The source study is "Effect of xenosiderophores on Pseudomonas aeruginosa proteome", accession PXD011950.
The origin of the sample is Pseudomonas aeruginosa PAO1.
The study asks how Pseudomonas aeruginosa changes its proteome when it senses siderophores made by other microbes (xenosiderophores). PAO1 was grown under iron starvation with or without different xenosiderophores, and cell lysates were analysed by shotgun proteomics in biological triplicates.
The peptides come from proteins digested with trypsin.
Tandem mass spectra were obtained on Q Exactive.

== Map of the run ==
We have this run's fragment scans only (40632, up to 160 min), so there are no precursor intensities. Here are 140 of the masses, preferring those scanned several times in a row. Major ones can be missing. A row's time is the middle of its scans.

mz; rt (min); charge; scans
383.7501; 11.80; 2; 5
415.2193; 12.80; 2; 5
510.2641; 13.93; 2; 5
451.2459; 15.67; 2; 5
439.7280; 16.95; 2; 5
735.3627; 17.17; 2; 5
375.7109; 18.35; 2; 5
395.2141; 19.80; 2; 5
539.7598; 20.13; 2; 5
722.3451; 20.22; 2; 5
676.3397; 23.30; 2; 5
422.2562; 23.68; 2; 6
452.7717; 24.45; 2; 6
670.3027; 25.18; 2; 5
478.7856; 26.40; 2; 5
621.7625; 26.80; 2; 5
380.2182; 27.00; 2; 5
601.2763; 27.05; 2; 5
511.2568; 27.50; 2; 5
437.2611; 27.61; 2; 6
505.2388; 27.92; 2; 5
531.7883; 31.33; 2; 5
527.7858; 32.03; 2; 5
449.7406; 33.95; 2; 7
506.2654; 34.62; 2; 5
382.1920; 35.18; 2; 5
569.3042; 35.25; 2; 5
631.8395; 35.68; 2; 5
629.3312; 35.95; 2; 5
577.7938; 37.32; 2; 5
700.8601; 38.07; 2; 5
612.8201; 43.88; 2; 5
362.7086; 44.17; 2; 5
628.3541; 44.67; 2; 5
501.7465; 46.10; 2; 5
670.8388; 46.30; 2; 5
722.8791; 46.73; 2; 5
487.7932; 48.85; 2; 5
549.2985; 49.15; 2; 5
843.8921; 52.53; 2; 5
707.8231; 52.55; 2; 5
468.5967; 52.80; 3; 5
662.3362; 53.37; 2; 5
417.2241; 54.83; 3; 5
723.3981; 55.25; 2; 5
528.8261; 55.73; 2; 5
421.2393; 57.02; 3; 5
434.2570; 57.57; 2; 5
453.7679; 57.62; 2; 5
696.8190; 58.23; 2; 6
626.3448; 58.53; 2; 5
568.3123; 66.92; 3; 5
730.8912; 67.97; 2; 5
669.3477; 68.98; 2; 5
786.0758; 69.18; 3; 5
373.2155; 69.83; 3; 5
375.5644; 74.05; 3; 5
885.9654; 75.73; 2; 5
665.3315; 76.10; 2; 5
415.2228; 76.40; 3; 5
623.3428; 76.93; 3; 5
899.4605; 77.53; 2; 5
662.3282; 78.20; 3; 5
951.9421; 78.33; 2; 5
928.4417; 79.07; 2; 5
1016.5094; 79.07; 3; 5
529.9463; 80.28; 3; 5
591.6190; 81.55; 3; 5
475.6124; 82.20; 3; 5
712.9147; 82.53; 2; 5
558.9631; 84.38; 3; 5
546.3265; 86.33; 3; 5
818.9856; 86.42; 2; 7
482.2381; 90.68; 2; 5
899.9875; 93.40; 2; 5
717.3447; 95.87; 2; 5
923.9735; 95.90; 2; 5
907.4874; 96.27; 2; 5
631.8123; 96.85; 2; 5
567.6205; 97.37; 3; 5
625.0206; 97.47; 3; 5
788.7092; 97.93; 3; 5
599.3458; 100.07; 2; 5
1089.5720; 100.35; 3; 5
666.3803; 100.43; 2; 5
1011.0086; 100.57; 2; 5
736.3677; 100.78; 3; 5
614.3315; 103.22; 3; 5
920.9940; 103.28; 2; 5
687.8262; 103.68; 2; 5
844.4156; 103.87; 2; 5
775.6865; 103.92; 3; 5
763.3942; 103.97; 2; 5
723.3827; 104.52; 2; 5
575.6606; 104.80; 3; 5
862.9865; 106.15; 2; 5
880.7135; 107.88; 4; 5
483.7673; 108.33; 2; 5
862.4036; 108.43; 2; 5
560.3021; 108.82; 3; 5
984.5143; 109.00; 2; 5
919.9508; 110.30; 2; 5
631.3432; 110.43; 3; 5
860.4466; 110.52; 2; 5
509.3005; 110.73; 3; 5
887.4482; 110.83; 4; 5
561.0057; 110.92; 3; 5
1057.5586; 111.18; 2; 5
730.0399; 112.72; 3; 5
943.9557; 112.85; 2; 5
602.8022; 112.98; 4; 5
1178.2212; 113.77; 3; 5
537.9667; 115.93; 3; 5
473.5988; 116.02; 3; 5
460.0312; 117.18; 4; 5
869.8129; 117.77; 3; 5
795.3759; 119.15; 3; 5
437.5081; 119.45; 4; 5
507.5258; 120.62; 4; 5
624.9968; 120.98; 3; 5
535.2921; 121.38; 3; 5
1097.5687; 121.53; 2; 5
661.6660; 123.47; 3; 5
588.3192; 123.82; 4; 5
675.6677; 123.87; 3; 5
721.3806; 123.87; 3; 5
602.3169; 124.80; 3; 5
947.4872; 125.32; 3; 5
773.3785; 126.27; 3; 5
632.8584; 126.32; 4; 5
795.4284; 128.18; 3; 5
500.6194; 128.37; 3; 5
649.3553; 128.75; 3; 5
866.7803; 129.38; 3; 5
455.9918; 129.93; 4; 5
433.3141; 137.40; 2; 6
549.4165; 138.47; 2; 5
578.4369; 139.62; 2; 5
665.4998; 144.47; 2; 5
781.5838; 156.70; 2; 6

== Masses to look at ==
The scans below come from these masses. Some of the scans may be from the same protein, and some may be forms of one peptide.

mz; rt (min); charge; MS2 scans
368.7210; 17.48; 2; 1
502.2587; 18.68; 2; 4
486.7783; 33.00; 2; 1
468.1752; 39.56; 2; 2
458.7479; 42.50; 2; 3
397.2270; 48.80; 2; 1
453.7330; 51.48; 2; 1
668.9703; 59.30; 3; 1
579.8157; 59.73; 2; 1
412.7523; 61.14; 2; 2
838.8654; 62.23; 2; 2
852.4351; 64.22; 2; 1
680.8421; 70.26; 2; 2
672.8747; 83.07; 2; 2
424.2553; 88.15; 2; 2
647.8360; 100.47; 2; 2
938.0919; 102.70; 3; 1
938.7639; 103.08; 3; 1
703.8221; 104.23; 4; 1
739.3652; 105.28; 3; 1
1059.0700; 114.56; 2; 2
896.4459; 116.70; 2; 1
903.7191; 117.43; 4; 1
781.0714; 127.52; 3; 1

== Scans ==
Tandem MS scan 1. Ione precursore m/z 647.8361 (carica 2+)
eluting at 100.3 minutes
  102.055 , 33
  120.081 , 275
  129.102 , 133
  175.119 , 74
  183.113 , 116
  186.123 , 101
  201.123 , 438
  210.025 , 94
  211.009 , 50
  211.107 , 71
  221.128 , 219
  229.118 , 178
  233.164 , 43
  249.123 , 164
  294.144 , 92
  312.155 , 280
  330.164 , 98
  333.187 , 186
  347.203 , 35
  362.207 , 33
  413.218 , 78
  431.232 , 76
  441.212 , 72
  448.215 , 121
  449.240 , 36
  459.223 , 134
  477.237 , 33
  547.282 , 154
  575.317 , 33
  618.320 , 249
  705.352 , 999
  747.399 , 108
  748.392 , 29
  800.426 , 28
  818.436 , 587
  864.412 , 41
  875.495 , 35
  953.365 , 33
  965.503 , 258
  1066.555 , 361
Assigned peaks: 175.119 -> y1, 333.187 -> y3, 448.215 -> y4, 547.282 -> y5, 618.320 -> y6, 705.352 -> y7, 818.436 -> y8, 965.503 -> y9, 1066.555 -> y10, 229.118 -> b2, 330.164 -> b3, 477.237 -> b4, 748.392 -> b7, 800.426 -> y8-H2O, 211.107 -> b2-H2O, 312.155 -> b3-H2O, 459.223 -> b4-H2O, 102.055 -> a1, 201.123 -> a2, 449.240 -> a4, 221.128 -> int. TF-CO, 249.123 -> int. TF, 362.207 -> int. TFL, 120.081 -> imm. F
Candidate: EVTFLSAVDASR
Estimated probability: 0.99
Alternative assignments: none
Source protein: protein-tyrosine-phosphatase (GUL26_20195, A0A6B1YD66)
Another precursor seems to contribute: NVDGHDADEIKTAIDTAR (3+, m/z 647.65): 347.203 -> y3, 575.317 -> y5, 747.399 -> y7, 875.495 -> y8, 953.365 -> b9

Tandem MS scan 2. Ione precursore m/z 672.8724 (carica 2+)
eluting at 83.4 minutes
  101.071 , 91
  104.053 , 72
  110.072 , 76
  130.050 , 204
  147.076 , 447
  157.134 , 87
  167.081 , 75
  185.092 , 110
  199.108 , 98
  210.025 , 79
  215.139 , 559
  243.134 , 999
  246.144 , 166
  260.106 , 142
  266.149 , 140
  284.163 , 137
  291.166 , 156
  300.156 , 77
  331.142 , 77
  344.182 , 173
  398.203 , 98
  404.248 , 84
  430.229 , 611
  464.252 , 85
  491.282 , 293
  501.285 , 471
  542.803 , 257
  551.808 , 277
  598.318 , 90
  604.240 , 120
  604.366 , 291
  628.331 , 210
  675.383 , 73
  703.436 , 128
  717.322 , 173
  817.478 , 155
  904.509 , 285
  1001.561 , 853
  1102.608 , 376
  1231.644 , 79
Assigned peaks: 291.166 -> y3, 404.248 -> y4, 491.282 -> y5, 604.366 -> y6, 703.436 -> y7, 817.478 -> y8, 904.509 -> y9, 1001.561 -> y10, 501.285 -> y10^2, 1102.608 -> y11, 551.808 -> y11^2, 1231.644 -> y12, 243.134 -> b2, 344.182 -> b3, 542.803 -> y11-H2O^2, 215.139 -> a2, 167.081 -> int. PS-H2O, 185.092 -> int. PS, 199.108 -> int. TP, 398.203 -> int. PSNV, 598.318 -> int. PSNVIS
Candidate: IETPSNVISIGSK
Estimated probability: 0.99
Alternative assignments: none
Source protein: protein-tyrosine-phosphatase (GUL26_20195, A0A6B1YD66)
Another precursor seems to contribute: MQASGEIPTPSVQ (2+, m/z 672.83): 147.076 -> y1, 246.144 -> y2, 260.106 -> b2, 331.142 -> b3, 430.229 -> y4, 604.240 -> b6, 628.331 -> y6, 717.322 -> b7

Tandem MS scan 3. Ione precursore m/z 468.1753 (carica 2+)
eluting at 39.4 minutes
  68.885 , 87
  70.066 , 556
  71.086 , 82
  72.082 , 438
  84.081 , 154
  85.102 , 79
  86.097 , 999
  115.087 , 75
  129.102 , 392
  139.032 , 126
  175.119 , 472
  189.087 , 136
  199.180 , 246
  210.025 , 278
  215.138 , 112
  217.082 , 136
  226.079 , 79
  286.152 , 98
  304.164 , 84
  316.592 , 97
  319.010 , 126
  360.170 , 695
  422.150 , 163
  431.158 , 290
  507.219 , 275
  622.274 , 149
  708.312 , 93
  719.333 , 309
Assigned peaks: nothing assigned
Candidate: none found

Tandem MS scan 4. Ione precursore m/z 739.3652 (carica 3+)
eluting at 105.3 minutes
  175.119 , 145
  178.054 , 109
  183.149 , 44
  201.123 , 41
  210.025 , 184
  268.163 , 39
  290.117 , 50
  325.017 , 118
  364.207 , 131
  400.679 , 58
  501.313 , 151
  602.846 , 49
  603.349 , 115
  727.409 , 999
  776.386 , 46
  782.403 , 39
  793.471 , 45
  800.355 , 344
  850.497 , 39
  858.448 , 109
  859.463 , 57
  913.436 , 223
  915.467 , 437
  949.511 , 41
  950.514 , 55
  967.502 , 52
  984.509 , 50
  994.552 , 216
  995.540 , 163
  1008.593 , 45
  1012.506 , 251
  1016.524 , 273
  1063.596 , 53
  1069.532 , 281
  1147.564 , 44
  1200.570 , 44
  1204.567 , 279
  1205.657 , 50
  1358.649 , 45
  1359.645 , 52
Assigned peaks: 175.119 -> y1, 501.313 -> y5, 727.409 -> y7, 364.207 -> y7^2, 858.448 -> y8, 915.467 -> y9, 1016.524 -> y10, 1147.564 -> y11, 1204.567 -> y12, 800.355 -> b7, 400.679 -> b7^2, 913.436 -> b8, 1012.506 -> b9, 1069.532 -> b10, 1200.570 -> b11, 1358.649 -> b13, 984.509 -> a9, 290.117 -> int. GMT, 1359.645 -> b13+i
Candidate: LERDGNDIVGMTGMPEAALAR
Estimated probability: 0.99
Alternative assignments: none
Source protein: S-methyl-5'-thioinosine phosphorylase (PA3004, Q9HZK1)

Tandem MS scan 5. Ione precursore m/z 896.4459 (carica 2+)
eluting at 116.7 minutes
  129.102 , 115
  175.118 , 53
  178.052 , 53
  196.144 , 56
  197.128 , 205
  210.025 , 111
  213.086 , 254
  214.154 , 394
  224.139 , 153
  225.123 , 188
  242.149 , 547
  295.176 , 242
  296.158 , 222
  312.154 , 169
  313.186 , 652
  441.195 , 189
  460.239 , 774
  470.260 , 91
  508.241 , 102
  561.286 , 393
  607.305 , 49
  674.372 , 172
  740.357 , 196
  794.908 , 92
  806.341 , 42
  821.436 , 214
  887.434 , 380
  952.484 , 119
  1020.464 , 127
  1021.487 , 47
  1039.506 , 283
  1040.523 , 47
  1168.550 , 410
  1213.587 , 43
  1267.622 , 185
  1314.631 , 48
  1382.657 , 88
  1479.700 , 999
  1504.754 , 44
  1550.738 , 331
Assigned peaks: 460.239 -> y4, 561.286 -> y5, 674.372 -> y6, 821.436 -> y7, 952.484 -> y8, 1039.506 -> y9, 1168.550 -> y10, 1267.622 -> y11, 1382.657 -> y12, 1479.700 -> y13, 740.357 -> y13^2, 1550.738 -> y14, 242.149 -> b2, 313.186 -> b3, 129.102 -> y1-H2O, 224.139 -> b2-H2O, 225.123 -> b2-NH3, 295.176 -> b3-H2O, 296.158 -> b3-NH3, 508.241 -> b5-NH3, 607.305 -> b6-NH3, 1213.587 -> b11-H2O, 1314.631 -> b12-H2O, 214.154 -> a2, 887.434 -> precursor-H2O^2, 213.086 -> int. PD, 312.154 -> int. PDV, 441.195 -> int. PDVE
Candidate: QLAPDVESMFLTPSEK
Estimated probability: 0.99
Alternative assignments: none
Source protein: Phosphopantetheine adenylyltransferase (coaD, Q9I6D1)

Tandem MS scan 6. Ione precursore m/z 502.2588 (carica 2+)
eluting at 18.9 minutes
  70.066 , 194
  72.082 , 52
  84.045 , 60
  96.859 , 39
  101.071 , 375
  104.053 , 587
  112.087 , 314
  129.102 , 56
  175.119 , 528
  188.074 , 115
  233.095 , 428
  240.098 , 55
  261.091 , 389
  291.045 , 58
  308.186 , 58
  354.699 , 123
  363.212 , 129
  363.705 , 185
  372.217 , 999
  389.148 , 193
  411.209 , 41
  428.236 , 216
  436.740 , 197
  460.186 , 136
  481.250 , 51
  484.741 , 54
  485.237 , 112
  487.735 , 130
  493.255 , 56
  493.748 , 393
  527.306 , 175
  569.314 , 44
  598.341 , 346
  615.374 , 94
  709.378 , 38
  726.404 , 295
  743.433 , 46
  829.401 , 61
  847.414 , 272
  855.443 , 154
Assigned peaks: 175.119 -> y1, 615.374 -> y5, 308.186 -> y5^2, 743.433 -> y6, 372.217 -> y6^2, 436.740 -> y7^2, 261.091 -> b2, 389.148 -> b3, 460.186 -> b4, 829.401 -> b7, 428.236 -> y3-NH3, 527.306 -> y4-NH3, 598.341 -> y5-NH3, 726.404 -> y6-NH3, 363.705 -> y6-NH3^2, 855.443 -> y7-NH3, 233.095 -> a2, 493.255 -> precursor-H2O^2, 493.748 -> precursor-NH3^2, 72.082 -> imm. V, 84.045 -> imm. E-H2O, 101.071 -> imm. Q, 104.053 -> imm. M, 112.087 -> imm. R-NH3
Candidate: MEQAVNRR
Estimated probability: 0.99
Alternative assignments: none
Source protein: protein-tyrosine-phosphatase (GUL26_20195, A0A6B1YD66)

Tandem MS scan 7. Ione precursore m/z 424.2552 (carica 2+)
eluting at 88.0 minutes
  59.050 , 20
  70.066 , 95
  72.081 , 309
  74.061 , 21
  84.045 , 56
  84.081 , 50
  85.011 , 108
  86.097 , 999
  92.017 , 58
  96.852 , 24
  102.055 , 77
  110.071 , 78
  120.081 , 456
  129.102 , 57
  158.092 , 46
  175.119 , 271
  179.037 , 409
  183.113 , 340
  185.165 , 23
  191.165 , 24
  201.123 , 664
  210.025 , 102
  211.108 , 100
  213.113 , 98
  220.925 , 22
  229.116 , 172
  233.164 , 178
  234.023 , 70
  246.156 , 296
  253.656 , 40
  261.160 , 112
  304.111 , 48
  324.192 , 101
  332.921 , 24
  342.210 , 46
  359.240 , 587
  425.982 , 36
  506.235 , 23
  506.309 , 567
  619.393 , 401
Assigned peaks: 175.119 -> y1, 246.156 -> y2, 359.240 -> y3, 506.309 -> y4, 253.656 -> y4^2, 619.393 -> y5, 229.116 -> b2, 158.092 -> y1-NH3, 342.210 -> y3-NH3, 211.108 -> b2-H2O, 324.192 -> b3-H2O, 102.055 -> a1, 201.123 -> a2, 233.164 -> int. LF-CO, 261.160 -> int. LF, 72.081 -> imm. V, 84.045 -> imm. E-H2O, 86.097 -> imm. L/I, 120.081 -> imm. F
Candidate: EVLFLAR
Estimated probability: 0.98
Alternative assignments: none
Source protein: S-methyl-5'-thioinosine phosphorylase (PA3004, Q9HZK1)

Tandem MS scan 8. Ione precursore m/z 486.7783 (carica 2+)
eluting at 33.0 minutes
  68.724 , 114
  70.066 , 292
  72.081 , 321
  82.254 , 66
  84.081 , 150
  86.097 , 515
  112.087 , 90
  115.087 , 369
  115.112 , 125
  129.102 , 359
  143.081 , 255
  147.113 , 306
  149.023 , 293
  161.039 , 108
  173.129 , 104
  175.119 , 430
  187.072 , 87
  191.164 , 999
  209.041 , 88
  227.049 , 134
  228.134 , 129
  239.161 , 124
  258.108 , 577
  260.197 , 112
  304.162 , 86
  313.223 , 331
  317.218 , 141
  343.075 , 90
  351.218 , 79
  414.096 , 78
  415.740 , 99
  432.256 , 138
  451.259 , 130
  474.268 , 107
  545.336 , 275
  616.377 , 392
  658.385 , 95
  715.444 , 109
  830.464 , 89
Assigned peaks: 175.119 -> y1, 304.162 -> y2, 432.256 -> y3, 545.336 -> y4, 616.377 -> y5, 715.444 -> y6, 415.740 -> y7^2, 451.259 -> y8^2, 143.081 -> b2, 258.108 -> b3, 115.087 -> a2, 187.072 -> int. AD, 313.223 -> int. ALK, 72.081 -> imm. V, 84.081 -> imm. K-NH3, 86.097 -> imm. L/I, 112.087 -> imm. R-NH3
Candidate: AADVALKER
Estimated probability: 0.99
Alternative assignments: none
Source protein: Flavin prenyltransferase UbiX (ubiX, Q9HX08)

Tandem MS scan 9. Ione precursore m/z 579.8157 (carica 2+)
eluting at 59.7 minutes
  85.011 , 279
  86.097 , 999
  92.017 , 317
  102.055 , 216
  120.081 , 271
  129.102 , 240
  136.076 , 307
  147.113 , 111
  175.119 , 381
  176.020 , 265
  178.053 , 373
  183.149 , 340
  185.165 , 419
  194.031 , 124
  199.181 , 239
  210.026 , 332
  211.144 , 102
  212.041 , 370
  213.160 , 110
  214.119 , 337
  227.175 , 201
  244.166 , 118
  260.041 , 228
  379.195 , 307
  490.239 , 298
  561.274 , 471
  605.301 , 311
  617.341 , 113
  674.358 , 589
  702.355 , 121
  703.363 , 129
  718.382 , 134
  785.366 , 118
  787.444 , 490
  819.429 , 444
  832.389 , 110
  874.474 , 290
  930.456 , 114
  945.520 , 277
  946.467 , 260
Assigned peaks: 175.119 -> y1, 490.239 -> y5, 561.274 -> y6, 674.358 -> y7, 787.444 -> y8, 874.474 -> y9, 945.520 -> y10, 214.119 -> b2, 86.097 -> imm. L/I
Candidate: VNASLLAGSNGR
Estimated probability: 0.99
Alternative assignments: none
Source protein: Copper transport outer membrane porin OprC (oprC, G3XD89)

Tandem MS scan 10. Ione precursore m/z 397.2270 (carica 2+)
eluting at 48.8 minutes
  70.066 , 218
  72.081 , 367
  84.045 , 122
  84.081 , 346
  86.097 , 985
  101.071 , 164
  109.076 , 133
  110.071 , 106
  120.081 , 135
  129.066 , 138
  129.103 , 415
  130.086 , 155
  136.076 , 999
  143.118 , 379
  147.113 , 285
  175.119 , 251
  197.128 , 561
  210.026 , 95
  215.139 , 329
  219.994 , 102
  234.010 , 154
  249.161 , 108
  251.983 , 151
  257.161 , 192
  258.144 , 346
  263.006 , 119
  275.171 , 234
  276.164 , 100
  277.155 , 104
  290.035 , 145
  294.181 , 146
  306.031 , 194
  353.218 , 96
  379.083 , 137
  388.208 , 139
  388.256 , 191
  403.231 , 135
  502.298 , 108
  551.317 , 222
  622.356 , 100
Assigned peaks: nothing assigned
Candidate: no reliable match

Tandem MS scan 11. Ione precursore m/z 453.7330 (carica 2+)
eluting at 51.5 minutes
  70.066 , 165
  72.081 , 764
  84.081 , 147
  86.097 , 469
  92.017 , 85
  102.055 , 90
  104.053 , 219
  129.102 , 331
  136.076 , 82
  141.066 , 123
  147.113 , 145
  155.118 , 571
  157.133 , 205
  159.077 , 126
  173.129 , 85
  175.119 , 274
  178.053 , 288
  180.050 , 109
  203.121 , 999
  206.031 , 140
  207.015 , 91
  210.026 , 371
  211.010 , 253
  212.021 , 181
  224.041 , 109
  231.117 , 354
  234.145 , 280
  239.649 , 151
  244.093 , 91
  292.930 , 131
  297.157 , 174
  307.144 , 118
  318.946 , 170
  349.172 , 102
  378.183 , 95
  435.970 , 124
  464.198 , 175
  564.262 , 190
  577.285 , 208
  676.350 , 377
Assigned peaks: 147.113 -> y1, 234.145 -> y2, 349.172 -> y3, 464.198 -> y4, 577.285 -> y5, 676.350 -> y6, 231.117 -> b2, 129.102 -> y1-H2O, 203.121 -> a2, 72.081 -> imm. V, 84.081 -> imm. K-NH3, 86.097 -> imm. L/I, 104.053 -> imm. M
Candidate: VMVIDDSK
Estimated probability: 0.99
Alternative assignments: none
Source protein: Protein PilG (pilG, P46384)

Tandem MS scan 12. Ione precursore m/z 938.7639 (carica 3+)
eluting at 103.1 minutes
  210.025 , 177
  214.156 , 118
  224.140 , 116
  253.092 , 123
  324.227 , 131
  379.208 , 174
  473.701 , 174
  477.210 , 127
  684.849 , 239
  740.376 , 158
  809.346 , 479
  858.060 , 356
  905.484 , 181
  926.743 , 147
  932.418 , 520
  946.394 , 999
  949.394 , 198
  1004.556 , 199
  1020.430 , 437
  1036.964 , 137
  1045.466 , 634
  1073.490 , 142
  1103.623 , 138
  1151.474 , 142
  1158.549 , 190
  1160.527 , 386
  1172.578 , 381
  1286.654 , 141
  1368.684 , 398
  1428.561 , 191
Assigned peaks: 809.346 -> y7, 946.394 -> y8, 473.701 -> y8^2, 1045.466 -> y9, 1158.549 -> y10, 1368.684 -> y12, 684.849 -> y12^2, 1036.964 -> y18^2, 379.208 -> b3, 740.376 -> b6, 224.140 -> b2-H2O, 477.210 -> b4-NH3, 1073.490 -> b18-H2O^2, 214.156 -> a2, 932.418 -> precursor-NH3^3, 253.092 -> int. HD, 324.227 -> int. PII
Candidate: QIHDFVNEC(+57.02)GDEPIIVHC(+57.02)QAGMSR with an M+2 precursor
Estimated probability: 0.90
Alternative assignments: none
Source protein: protein-tyrosine-phosphatase (GUL26_20195, A0A6B1YD66)

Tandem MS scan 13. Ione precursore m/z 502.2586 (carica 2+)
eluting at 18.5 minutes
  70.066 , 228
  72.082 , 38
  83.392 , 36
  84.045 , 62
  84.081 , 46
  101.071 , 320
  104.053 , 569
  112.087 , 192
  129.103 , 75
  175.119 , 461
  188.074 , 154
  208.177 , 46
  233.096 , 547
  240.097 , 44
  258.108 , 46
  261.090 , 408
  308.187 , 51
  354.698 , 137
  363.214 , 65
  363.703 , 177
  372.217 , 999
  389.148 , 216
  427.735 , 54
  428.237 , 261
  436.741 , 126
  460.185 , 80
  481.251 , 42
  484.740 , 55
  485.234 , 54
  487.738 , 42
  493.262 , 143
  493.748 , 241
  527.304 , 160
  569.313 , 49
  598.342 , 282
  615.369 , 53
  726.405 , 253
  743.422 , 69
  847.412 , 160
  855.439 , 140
Same precursor as scan 6 and at about the same time. The peaks in common include that scan's b3, b4, y1, y5, y5^2, y6, y6^2 and y7^2.
Assigned peaks: 175.119 -> y1, 615.369 -> y5, 308.187 -> y5^2, 743.422 -> y6, 372.217 -> y6^2, 436.741 -> y7^2, 261.090 -> b2, 389.148 -> b3, 460.185 -> b4, 428.237 -> y3-NH3, 527.304 -> y4-NH3, 598.342 -> y5-NH3, 726.405 -> y6-NH3, 363.703 -> y6-NH3^2, 855.439 -> y7-NH3, 427.735 -> y7-H2O^2, 233.096 -> a2, 493.748 -> precursor-NH3^2, 240.097 -> int. EQ-H2O, 258.108 -> int. EQ, 72.082 -> imm. V, 84.045 -> imm. E-H2O, 101.071 -> imm. Q, 104.053 -> imm. M, 112.087 -> imm. R-NH3
Candidate: MEQAVNRR
Estimated probability: 0.99
Alternative assignments: none
Source protein: protein-tyrosine-phosphatase (GUL26_20195, A0A6B1YD66)

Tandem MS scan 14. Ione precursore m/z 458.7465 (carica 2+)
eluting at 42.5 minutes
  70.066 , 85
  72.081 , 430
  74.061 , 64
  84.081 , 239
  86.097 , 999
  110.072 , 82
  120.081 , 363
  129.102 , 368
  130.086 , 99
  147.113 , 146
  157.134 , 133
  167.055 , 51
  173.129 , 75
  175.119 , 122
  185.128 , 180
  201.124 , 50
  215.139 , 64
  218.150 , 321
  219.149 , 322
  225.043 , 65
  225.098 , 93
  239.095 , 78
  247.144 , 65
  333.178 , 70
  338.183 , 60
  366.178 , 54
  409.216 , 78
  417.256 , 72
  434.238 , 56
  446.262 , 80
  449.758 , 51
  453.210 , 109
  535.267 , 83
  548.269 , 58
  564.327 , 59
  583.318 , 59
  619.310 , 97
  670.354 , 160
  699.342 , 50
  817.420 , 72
Assigned peaks: 147.113 -> y1, 218.150 -> y2, 333.178 -> y3, 446.262 -> y4, 583.318 -> y5, 670.354 -> y6, 817.420 -> y7, 409.216 -> y7^2, 247.144 -> b2, 699.342 -> b6, 129.102 -> y1-H2O, 130.086 -> y1-NH3, 201.124 -> y2-NH3, 219.149 -> a2, 225.098 -> int. SH, 338.183 -> int. SHI, 366.178 -> int. HID, 453.210 -> int. SHID, 72.081 -> imm. V, 84.081 -> imm. K-NH3, 86.097 -> imm. L/I, 110.072 -> imm. H, 120.081 -> imm. F
Candidate: VFSHIDAK
Estimated probability: 0.99
Alternative assignments: none
Source protein: protein-tyrosine-phosphatase (GUL26_20195, A0A6B1YD66)

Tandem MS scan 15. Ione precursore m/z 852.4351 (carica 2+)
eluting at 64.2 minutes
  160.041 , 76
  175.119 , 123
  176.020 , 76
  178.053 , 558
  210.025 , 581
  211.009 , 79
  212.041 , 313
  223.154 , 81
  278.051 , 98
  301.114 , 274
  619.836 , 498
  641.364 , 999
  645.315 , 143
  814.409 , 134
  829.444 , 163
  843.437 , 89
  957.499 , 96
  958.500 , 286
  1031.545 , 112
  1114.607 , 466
Assigned peaks: nothing assigned
Candidate: none found

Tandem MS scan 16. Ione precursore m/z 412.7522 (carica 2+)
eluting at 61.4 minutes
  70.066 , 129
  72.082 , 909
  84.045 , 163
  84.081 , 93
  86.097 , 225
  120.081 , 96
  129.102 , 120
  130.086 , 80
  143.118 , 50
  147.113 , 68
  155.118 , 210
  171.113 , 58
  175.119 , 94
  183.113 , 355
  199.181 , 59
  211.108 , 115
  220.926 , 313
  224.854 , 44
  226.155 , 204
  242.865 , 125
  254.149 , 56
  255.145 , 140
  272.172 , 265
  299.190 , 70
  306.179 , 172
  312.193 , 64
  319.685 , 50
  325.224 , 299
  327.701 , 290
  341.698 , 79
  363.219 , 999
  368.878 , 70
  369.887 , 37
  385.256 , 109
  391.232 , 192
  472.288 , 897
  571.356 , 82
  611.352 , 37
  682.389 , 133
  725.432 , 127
Assigned peaks: 175.119 -> y1, 272.172 -> y2, 385.256 -> y3, 255.145 -> y2-NH3, 70.066 -> imm. P, 86.097 -> imm. L/I
Candidate: LATPGLPR
Estimated probability: 0.90
Alternative assignments: none
Source protein: Chimeric transposase (A7A22_0010, A0A1C8Y8N6)

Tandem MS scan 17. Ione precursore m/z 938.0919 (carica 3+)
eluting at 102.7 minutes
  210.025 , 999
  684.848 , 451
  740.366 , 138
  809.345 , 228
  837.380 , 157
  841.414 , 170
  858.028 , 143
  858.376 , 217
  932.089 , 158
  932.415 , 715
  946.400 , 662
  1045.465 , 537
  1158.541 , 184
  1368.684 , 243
Assigned peaks: 809.345 -> y7, 946.400 -> y8, 1045.465 -> y9, 1158.541 -> y10, 1368.684 -> y12, 684.848 -> y12^2, 740.366 -> b6, 837.380 -> b7-NH3, 932.089 -> precursor-H2O^3, 932.415 -> precursor-NH3^3
Candidate: QIHDFVNEC(+57.02)GDEPIIVHC(+57.02)QAGMSR
Estimated probability: 0.90
Alternative assignments: none
Source protein: protein-tyrosine-phosphatase (GUL26_20195, A0A6B1YD66)

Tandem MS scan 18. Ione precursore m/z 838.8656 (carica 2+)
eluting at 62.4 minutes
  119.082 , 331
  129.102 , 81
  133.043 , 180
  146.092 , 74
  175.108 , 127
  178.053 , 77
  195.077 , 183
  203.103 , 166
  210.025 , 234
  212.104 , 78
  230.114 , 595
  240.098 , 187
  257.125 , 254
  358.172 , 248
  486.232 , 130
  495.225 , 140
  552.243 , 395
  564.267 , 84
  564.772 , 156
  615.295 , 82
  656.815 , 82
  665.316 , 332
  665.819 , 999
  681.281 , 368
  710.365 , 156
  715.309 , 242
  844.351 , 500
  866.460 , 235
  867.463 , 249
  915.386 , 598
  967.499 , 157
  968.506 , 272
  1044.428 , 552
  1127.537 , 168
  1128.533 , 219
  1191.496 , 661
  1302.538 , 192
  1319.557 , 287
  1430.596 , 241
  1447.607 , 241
Assigned peaks: 495.225 -> y4, 552.243 -> y5, 681.281 -> y6, 844.351 -> y7, 915.386 -> y8, 1044.428 -> y9, 1191.496 -> y10, 1319.557 -> y11, 1447.607 -> y12, 230.114 -> b2, 358.172 -> b3, 486.232 -> b4, 129.102 -> y1-H2O, 1302.538 -> y11-NH3, 1430.596 -> y12-NH3, 715.309 -> y12-H2O^2, 212.104 -> b2-H2O, 257.125 -> int. QQ, 133.043 -> imm. C(cam)
Candidate: TQQQFEAYEGC(+57.02)TSK
Estimated probability: 0.99
Alternative assignments: none
Source protein: Lipoprotein (PA1641, Q9I384)

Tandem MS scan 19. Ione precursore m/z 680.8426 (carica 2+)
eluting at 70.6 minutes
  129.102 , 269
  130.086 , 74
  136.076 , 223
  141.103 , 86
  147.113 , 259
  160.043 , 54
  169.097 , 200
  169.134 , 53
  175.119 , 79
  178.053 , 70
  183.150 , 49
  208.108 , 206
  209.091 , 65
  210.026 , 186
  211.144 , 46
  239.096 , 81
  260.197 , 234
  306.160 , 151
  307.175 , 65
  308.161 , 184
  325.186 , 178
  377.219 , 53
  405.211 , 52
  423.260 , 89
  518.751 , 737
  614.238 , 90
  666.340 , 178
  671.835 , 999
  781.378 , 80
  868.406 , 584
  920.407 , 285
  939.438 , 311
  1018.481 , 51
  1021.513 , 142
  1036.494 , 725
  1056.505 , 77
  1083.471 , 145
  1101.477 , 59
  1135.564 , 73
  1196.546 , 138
Assigned peaks: 147.113 -> y1, 260.197 -> y2, 423.260 -> y3, 666.340 -> y6, 781.378 -> y7, 868.406 -> y8, 939.438 -> y9, 1036.494 -> y10, 518.751 -> y10^2, 1135.564 -> y11, 325.186 -> b3, 1101.477 -> b11, 129.102 -> y1-H2O, 130.086 -> y1-NH3, 1018.481 -> y10-H2O, 208.108 -> b2-H2O, 209.091 -> b2-NH3, 307.175 -> b3-H2O, 308.161 -> b3-NH3, 405.211 -> b4-NH3, 920.407 -> b10-H2O, 1083.471 -> b11-H2O, 1196.546 -> b12-H2O, 671.835 -> precursor-H2O^2, 141.103 -> int. PA-CO, 169.097 -> int. PA, 136.076 -> imm. Y
Candidate: QPVPASDGADYLK
Estimated probability: 0.99
Alternative assignments: none
Source protein: Copper transport outer membrane porin OprC (oprC, G3XD89)

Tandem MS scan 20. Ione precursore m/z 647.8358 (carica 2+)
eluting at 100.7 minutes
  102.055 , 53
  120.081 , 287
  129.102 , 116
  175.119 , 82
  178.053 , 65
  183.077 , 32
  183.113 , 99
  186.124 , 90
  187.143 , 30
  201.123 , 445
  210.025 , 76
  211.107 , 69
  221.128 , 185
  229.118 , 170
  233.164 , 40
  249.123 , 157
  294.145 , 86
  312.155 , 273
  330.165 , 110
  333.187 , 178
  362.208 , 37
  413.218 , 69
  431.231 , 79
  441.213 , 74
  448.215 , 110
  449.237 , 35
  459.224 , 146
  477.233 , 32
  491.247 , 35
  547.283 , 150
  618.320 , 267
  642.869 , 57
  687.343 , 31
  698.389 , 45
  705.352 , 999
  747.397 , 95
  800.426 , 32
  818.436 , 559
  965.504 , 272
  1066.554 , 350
Same precursor as scan 1 and at about the same time. The peaks in common include that scan's y3, y4, y5, y6, y7, y8, y9 and y10.
Assigned peaks: 175.119 -> y1, 333.187 -> y3, 448.215 -> y4, 547.283 -> y5, 618.320 -> y6, 705.352 -> y7, 818.436 -> y8, 965.504 -> y9, 1066.554 -> y10, 229.118 -> b2, 330.165 -> b3, 477.233 -> b4, 687.343 -> y7-H2O, 800.426 -> y8-H2O, 211.107 -> b2-H2O, 312.155 -> b3-H2O, 459.224 -> b4-H2O, 102.055 -> a1, 201.123 -> a2, 449.237 -> a4, 221.128 -> int. TF-CO, 249.123 -> int. TF, 362.208 -> int. TFL, 120.081 -> imm. F
Candidate: EVTFLSAVDASR
Estimated probability: 0.99
Alternative assignments: none
Source protein: protein-tyrosine-phosphatase (GUL26_20195, A0A6B1YD66)

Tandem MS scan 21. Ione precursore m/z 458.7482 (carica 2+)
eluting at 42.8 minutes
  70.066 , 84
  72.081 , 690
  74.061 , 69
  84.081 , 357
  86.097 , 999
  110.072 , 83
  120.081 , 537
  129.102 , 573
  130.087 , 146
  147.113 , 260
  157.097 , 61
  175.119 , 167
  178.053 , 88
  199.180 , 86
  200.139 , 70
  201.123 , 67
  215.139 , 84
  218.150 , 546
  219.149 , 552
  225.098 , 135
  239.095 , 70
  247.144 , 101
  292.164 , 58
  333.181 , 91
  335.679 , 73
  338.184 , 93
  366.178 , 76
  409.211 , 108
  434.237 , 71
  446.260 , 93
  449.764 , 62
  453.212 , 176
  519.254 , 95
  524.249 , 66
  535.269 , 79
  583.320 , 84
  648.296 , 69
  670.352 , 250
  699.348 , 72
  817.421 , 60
Same precursor as scan 14 and at about the same time. The peaks in common include scan 14's b6, y1, y2, y4, y5, y6, y7 and y7^2.
Assigned peaks: 147.113 -> y1, 218.150 -> y2, 446.260 -> y4, 583.320 -> y5, 292.164 -> y5^2, 670.352 -> y6, 335.679 -> y6^2, 817.421 -> y7, 409.211 -> y7^2, 247.144 -> b2, 699.348 -> b6, 129.102 -> y1-H2O, 130.087 -> y1-NH3, 200.139 -> y2-H2O, 201.123 -> y2-NH3, 219.149 -> a2, 225.098 -> int. SH, 338.184 -> int. SHI, 366.178 -> int. HID, 453.212 -> int. SHID, 72.081 -> imm. V, 84.081 -> imm. K-NH3, 86.097 -> imm. L/I, 110.072 -> imm. H, 120.081 -> imm. F
Candidate: VFSHIDAK
Estimated probability: 0.99
Alternative assignments: none
Source protein: protein-tyrosine-phosphatase (GUL26_20195, A0A6B1YD66)

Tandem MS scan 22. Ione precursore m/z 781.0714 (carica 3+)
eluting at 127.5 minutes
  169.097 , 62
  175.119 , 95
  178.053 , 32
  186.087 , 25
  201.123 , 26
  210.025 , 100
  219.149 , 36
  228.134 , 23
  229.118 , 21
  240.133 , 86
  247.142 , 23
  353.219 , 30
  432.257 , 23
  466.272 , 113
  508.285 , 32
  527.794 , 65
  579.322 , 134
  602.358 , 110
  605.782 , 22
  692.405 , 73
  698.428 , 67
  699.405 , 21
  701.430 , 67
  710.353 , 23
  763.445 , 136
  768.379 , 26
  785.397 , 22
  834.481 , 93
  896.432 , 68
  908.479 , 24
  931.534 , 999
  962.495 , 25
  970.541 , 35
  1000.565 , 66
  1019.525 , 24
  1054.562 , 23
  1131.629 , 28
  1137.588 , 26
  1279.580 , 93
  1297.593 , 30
Assigned peaks: 175.119 -> y1, 508.285 -> y4, 579.322 -> y5, 692.405 -> y6, 763.445 -> y7, 834.481 -> y8, 931.534 -> y9, 466.272 -> y9^2, 247.142 -> b2, 768.379 -> b6, 896.432 -> b7, 605.782 -> b10^2, 1297.593 -> b11, 1279.580 -> b11-H2O, 219.149 -> a2, 169.097 -> int. PA, 186.087 -> int. QG, 201.123 -> int. SI, 240.133 -> int. PAA, 353.219 -> int. IPAA
Candidate: FVKDFMQGQESIPAAIAAYVR
Estimated probability: 0.99
Alternative assignments: none
Source protein: 3-methyl-2-oxobutanoate hydroxymethyltransferase 2 (panB2, Q9HV70)

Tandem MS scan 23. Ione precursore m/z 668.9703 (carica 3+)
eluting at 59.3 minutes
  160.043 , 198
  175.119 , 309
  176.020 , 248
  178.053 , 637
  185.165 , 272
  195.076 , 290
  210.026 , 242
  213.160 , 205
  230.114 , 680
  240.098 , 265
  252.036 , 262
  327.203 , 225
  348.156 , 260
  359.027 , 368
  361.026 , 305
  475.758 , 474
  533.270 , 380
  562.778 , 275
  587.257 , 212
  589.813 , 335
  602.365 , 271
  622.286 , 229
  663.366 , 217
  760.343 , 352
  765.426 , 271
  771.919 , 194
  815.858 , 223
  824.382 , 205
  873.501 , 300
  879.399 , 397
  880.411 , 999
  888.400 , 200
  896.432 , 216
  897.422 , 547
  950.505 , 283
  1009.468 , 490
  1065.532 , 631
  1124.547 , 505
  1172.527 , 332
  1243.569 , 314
Compared with scan 18, the neutral mass is about 328.17 Da heavier. Recurring here: scan 18's b2. Moved by the same mass: that scan's y5 to 880.411 (y8 here), y6 to 1009.468 (y9 here), y7 to 1172.527 (y10 here), y8 to 1243.569 (y11 here).
Assigned peaks: 663.366 -> y6, 880.411 -> y8, 1009.468 -> y9, 1172.527 -> y10, 1243.569 -> y11, 622.286 -> y11^2, 760.343 -> y13^2, 824.382 -> y14^2, 888.400 -> y15^2, 230.114 -> b2, 815.858 -> y14-NH3^2, 879.399 -> y15-H2O^2, 348.156 -> int. FEA
Candidate: TQQQFEAYEGC(+57.02)TSKAEK
Estimated probability: 0.99
Alternative assignments: none
Source protein: Lipoprotein (PA1641, Q9I384)
Another precursor seems to contribute: ASLDGQYGLEKR (2+, m/z 668.85): 175.119 -> y1, 602.365 -> y5, 765.426 -> y6, 950.505 -> y8, 1065.532 -> y9

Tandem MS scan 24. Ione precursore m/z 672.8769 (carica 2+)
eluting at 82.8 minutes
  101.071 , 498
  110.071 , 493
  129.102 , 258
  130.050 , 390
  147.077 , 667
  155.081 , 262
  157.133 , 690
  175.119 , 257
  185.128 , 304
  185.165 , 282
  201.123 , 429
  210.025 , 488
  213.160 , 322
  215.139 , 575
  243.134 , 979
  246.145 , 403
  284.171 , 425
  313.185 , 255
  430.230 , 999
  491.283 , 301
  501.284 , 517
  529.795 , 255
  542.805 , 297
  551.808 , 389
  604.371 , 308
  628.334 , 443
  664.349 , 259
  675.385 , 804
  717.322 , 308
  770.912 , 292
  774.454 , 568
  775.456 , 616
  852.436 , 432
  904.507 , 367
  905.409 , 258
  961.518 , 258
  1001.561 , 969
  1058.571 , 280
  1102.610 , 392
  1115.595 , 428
Same precursor as scan 2. The peaks in common include that scan's b2, y5, y6, y9, y10, y10^2, y11 and y11^2.
Assigned peaks: 491.283 -> y5, 604.371 -> y6, 904.507 -> y9, 1001.561 -> y10, 501.284 -> y10^2, 1102.610 -> y11, 551.808 -> y11^2, 243.134 -> b2, 129.102 -> y1-H2O, 542.805 -> y11-H2O^2, 215.139 -> a2
Candidate: IETPSNVISIGSK
Estimated probability: 0.90
Alternative assignments: none
Source protein: protein-tyrosine-phosphatase (GUL26_20195, A0A6B1YD66)

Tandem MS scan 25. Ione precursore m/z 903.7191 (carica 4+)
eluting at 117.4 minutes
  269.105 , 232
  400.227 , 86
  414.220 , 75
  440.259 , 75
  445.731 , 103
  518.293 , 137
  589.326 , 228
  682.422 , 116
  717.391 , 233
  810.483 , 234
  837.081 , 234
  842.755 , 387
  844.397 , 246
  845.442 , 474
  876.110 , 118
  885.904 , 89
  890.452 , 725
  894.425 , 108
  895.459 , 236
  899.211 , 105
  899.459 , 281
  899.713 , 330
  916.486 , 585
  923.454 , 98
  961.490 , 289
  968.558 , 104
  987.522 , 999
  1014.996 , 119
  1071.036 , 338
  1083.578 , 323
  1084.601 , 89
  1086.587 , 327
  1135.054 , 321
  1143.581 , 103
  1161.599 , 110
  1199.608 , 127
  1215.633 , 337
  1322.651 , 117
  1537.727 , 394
Assigned peaks: nothing assigned
Candidate: unidentified

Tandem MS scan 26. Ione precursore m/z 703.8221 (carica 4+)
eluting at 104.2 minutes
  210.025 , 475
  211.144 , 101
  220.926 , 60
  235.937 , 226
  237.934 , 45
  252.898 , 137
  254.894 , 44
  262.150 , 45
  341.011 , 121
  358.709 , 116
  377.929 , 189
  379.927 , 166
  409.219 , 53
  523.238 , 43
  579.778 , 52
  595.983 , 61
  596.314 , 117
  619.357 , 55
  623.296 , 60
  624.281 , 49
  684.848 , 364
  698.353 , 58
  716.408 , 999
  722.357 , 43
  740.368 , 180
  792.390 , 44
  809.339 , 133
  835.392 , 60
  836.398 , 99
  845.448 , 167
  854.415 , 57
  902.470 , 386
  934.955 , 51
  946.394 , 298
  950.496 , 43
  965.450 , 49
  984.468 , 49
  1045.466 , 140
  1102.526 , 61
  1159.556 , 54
Same neutral mass as scan 17, in a different charge state, but 2 min later. Shared peaks include scan 17's b6, y7, y8, y9 and y12^2.
Assigned peaks: 262.150 -> y2, 809.339 -> y7, 946.394 -> y8, 1045.466 -> y9, 523.238 -> y9^2, 579.778 -> y10^2, 684.848 -> y12^2, 835.392 -> y15^2, 740.368 -> b6, 854.415 -> b7, 623.296 -> b5-H2O, 624.281 -> b5-NH3, 722.357 -> b6-H2O, 836.398 -> b7-H2O, 965.450 -> b8-H2O
Candidate: QIHDFVNEC(+57.02)GDEPIIVHC(+57.02)QAGMSR
Estimated probability: 0.90
Alternative assignments: none
Source protein: protein-tyrosine-phosphatase (GUL26_20195, A0A6B1YD66)

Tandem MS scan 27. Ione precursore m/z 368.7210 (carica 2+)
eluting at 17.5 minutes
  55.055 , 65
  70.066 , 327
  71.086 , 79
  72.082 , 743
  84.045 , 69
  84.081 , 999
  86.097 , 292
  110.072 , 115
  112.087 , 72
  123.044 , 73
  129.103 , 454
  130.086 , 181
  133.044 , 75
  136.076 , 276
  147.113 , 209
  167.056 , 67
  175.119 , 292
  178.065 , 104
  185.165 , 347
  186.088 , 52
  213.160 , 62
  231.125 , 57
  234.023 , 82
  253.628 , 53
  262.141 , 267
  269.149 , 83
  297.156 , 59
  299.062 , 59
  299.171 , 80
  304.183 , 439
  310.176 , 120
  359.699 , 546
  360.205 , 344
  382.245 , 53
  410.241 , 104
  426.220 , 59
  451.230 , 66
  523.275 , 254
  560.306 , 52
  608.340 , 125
Assigned peaks: nothing assigned
Candidate: no confident match

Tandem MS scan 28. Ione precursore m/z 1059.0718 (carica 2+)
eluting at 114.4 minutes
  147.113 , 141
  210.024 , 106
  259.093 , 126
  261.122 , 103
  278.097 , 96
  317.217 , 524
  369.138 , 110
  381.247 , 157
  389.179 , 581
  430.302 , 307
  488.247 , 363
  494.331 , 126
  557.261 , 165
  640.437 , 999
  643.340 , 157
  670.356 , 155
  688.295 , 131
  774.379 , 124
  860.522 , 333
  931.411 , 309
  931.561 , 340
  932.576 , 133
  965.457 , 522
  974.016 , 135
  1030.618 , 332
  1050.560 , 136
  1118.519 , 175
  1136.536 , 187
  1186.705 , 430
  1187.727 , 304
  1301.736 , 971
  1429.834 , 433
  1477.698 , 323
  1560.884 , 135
Assigned peaks: nothing assigned
Candidate: not identified

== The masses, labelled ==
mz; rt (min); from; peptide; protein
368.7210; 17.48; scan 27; unlabelled; -
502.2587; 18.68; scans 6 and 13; MEQAVNRR; protein-tyrosine-phosphatase (A0A6B1YD66)
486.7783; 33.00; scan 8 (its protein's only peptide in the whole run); AADVALKER; ubiX (rests on one peptide)
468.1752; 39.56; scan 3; unlabelled; -
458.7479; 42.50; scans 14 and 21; VFSHIDAK; protein-tyrosine-phosphatase (A0A6B1YD66)
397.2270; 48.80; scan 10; unlabelled; -
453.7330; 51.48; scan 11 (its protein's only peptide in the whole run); VMVIDDSK; pilG (rests on one peptide)
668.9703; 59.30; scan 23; TQQQFEAYEGC(+57.02)TSKAEK; Lipoprotein (Q9I384)
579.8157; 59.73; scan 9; VNASLLAGSNGR; oprC
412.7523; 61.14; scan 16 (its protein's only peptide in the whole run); LATPGLPR; Chimeric transposase (A0A1C8Y8N6) (rests on one peptide)
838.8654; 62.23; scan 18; TQQQFEAYEGC(+57.02)TSK; Lipoprotein (Q9I384)
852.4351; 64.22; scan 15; unlabelled; -
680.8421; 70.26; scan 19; QPVPASDGADYLK; oprC
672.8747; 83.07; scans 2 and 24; IETPSNVISIGSK; protein-tyrosine-phosphatase (A0A6B1YD66)
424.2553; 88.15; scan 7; EVLFLAR; PA3004
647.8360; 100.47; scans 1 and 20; EVTFLSAVDASR; protein-tyrosine-phosphatase (A0A6B1YD66)
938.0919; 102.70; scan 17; QIHDFVNEC(+57.02)GDEPIIVHC(+57.02)QAGMSR; protein-tyrosine-phosphatase (A0A6B1YD66)
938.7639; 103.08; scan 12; QIHDFVNEC(+57.02)GDEPIIVHC(+57.02)QAGMSR with an M+2 precursor; protein-tyrosine-phosphatase (A0A6B1YD66)
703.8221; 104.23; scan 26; QIHDFVNEC(+57.02)GDEPIIVHC(+57.02)QAGMSR; protein-tyrosine-phosphatase (A0A6B1YD66)
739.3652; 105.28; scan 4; LERDGNDIVGMTGMPEAALAR; PA3004
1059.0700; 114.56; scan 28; unlabelled; -
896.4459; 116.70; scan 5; QLAPDVESMFLTPSEK; coaD
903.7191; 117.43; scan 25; unlabelled; -
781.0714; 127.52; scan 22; FVKDFMQGQESIPAAIAAYVR; panB2

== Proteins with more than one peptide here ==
- Scans 1, 2, 6, 12, 13, 14, 17, 20, 21, 24 and 26: 5 peptides of protein-tyrosine-phosphatase (GUL26_20195, A0A6B1YD66). These scans cover residues 1-33 and 65-96 of its 161 residues.
- Scans 4 and 7: 2 peptides of S-methyl-5'-thioinosine phosphorylase (PA3004, Q9HZK1). These scans cover residues 46-52 and 175-195 of its 245 residues.
- Scans 9 and 19: 2 peptides of Copper transport outer membrane porin OprC (oprC, G3XD89). These scans cover residues 91-103 and 198-209 of its 723 residues.
- Scans 18 and 23: 2 peptides of Lipoprotein (PA1641, Q9I384). These scans cover residues 64-80 of its 92 residues.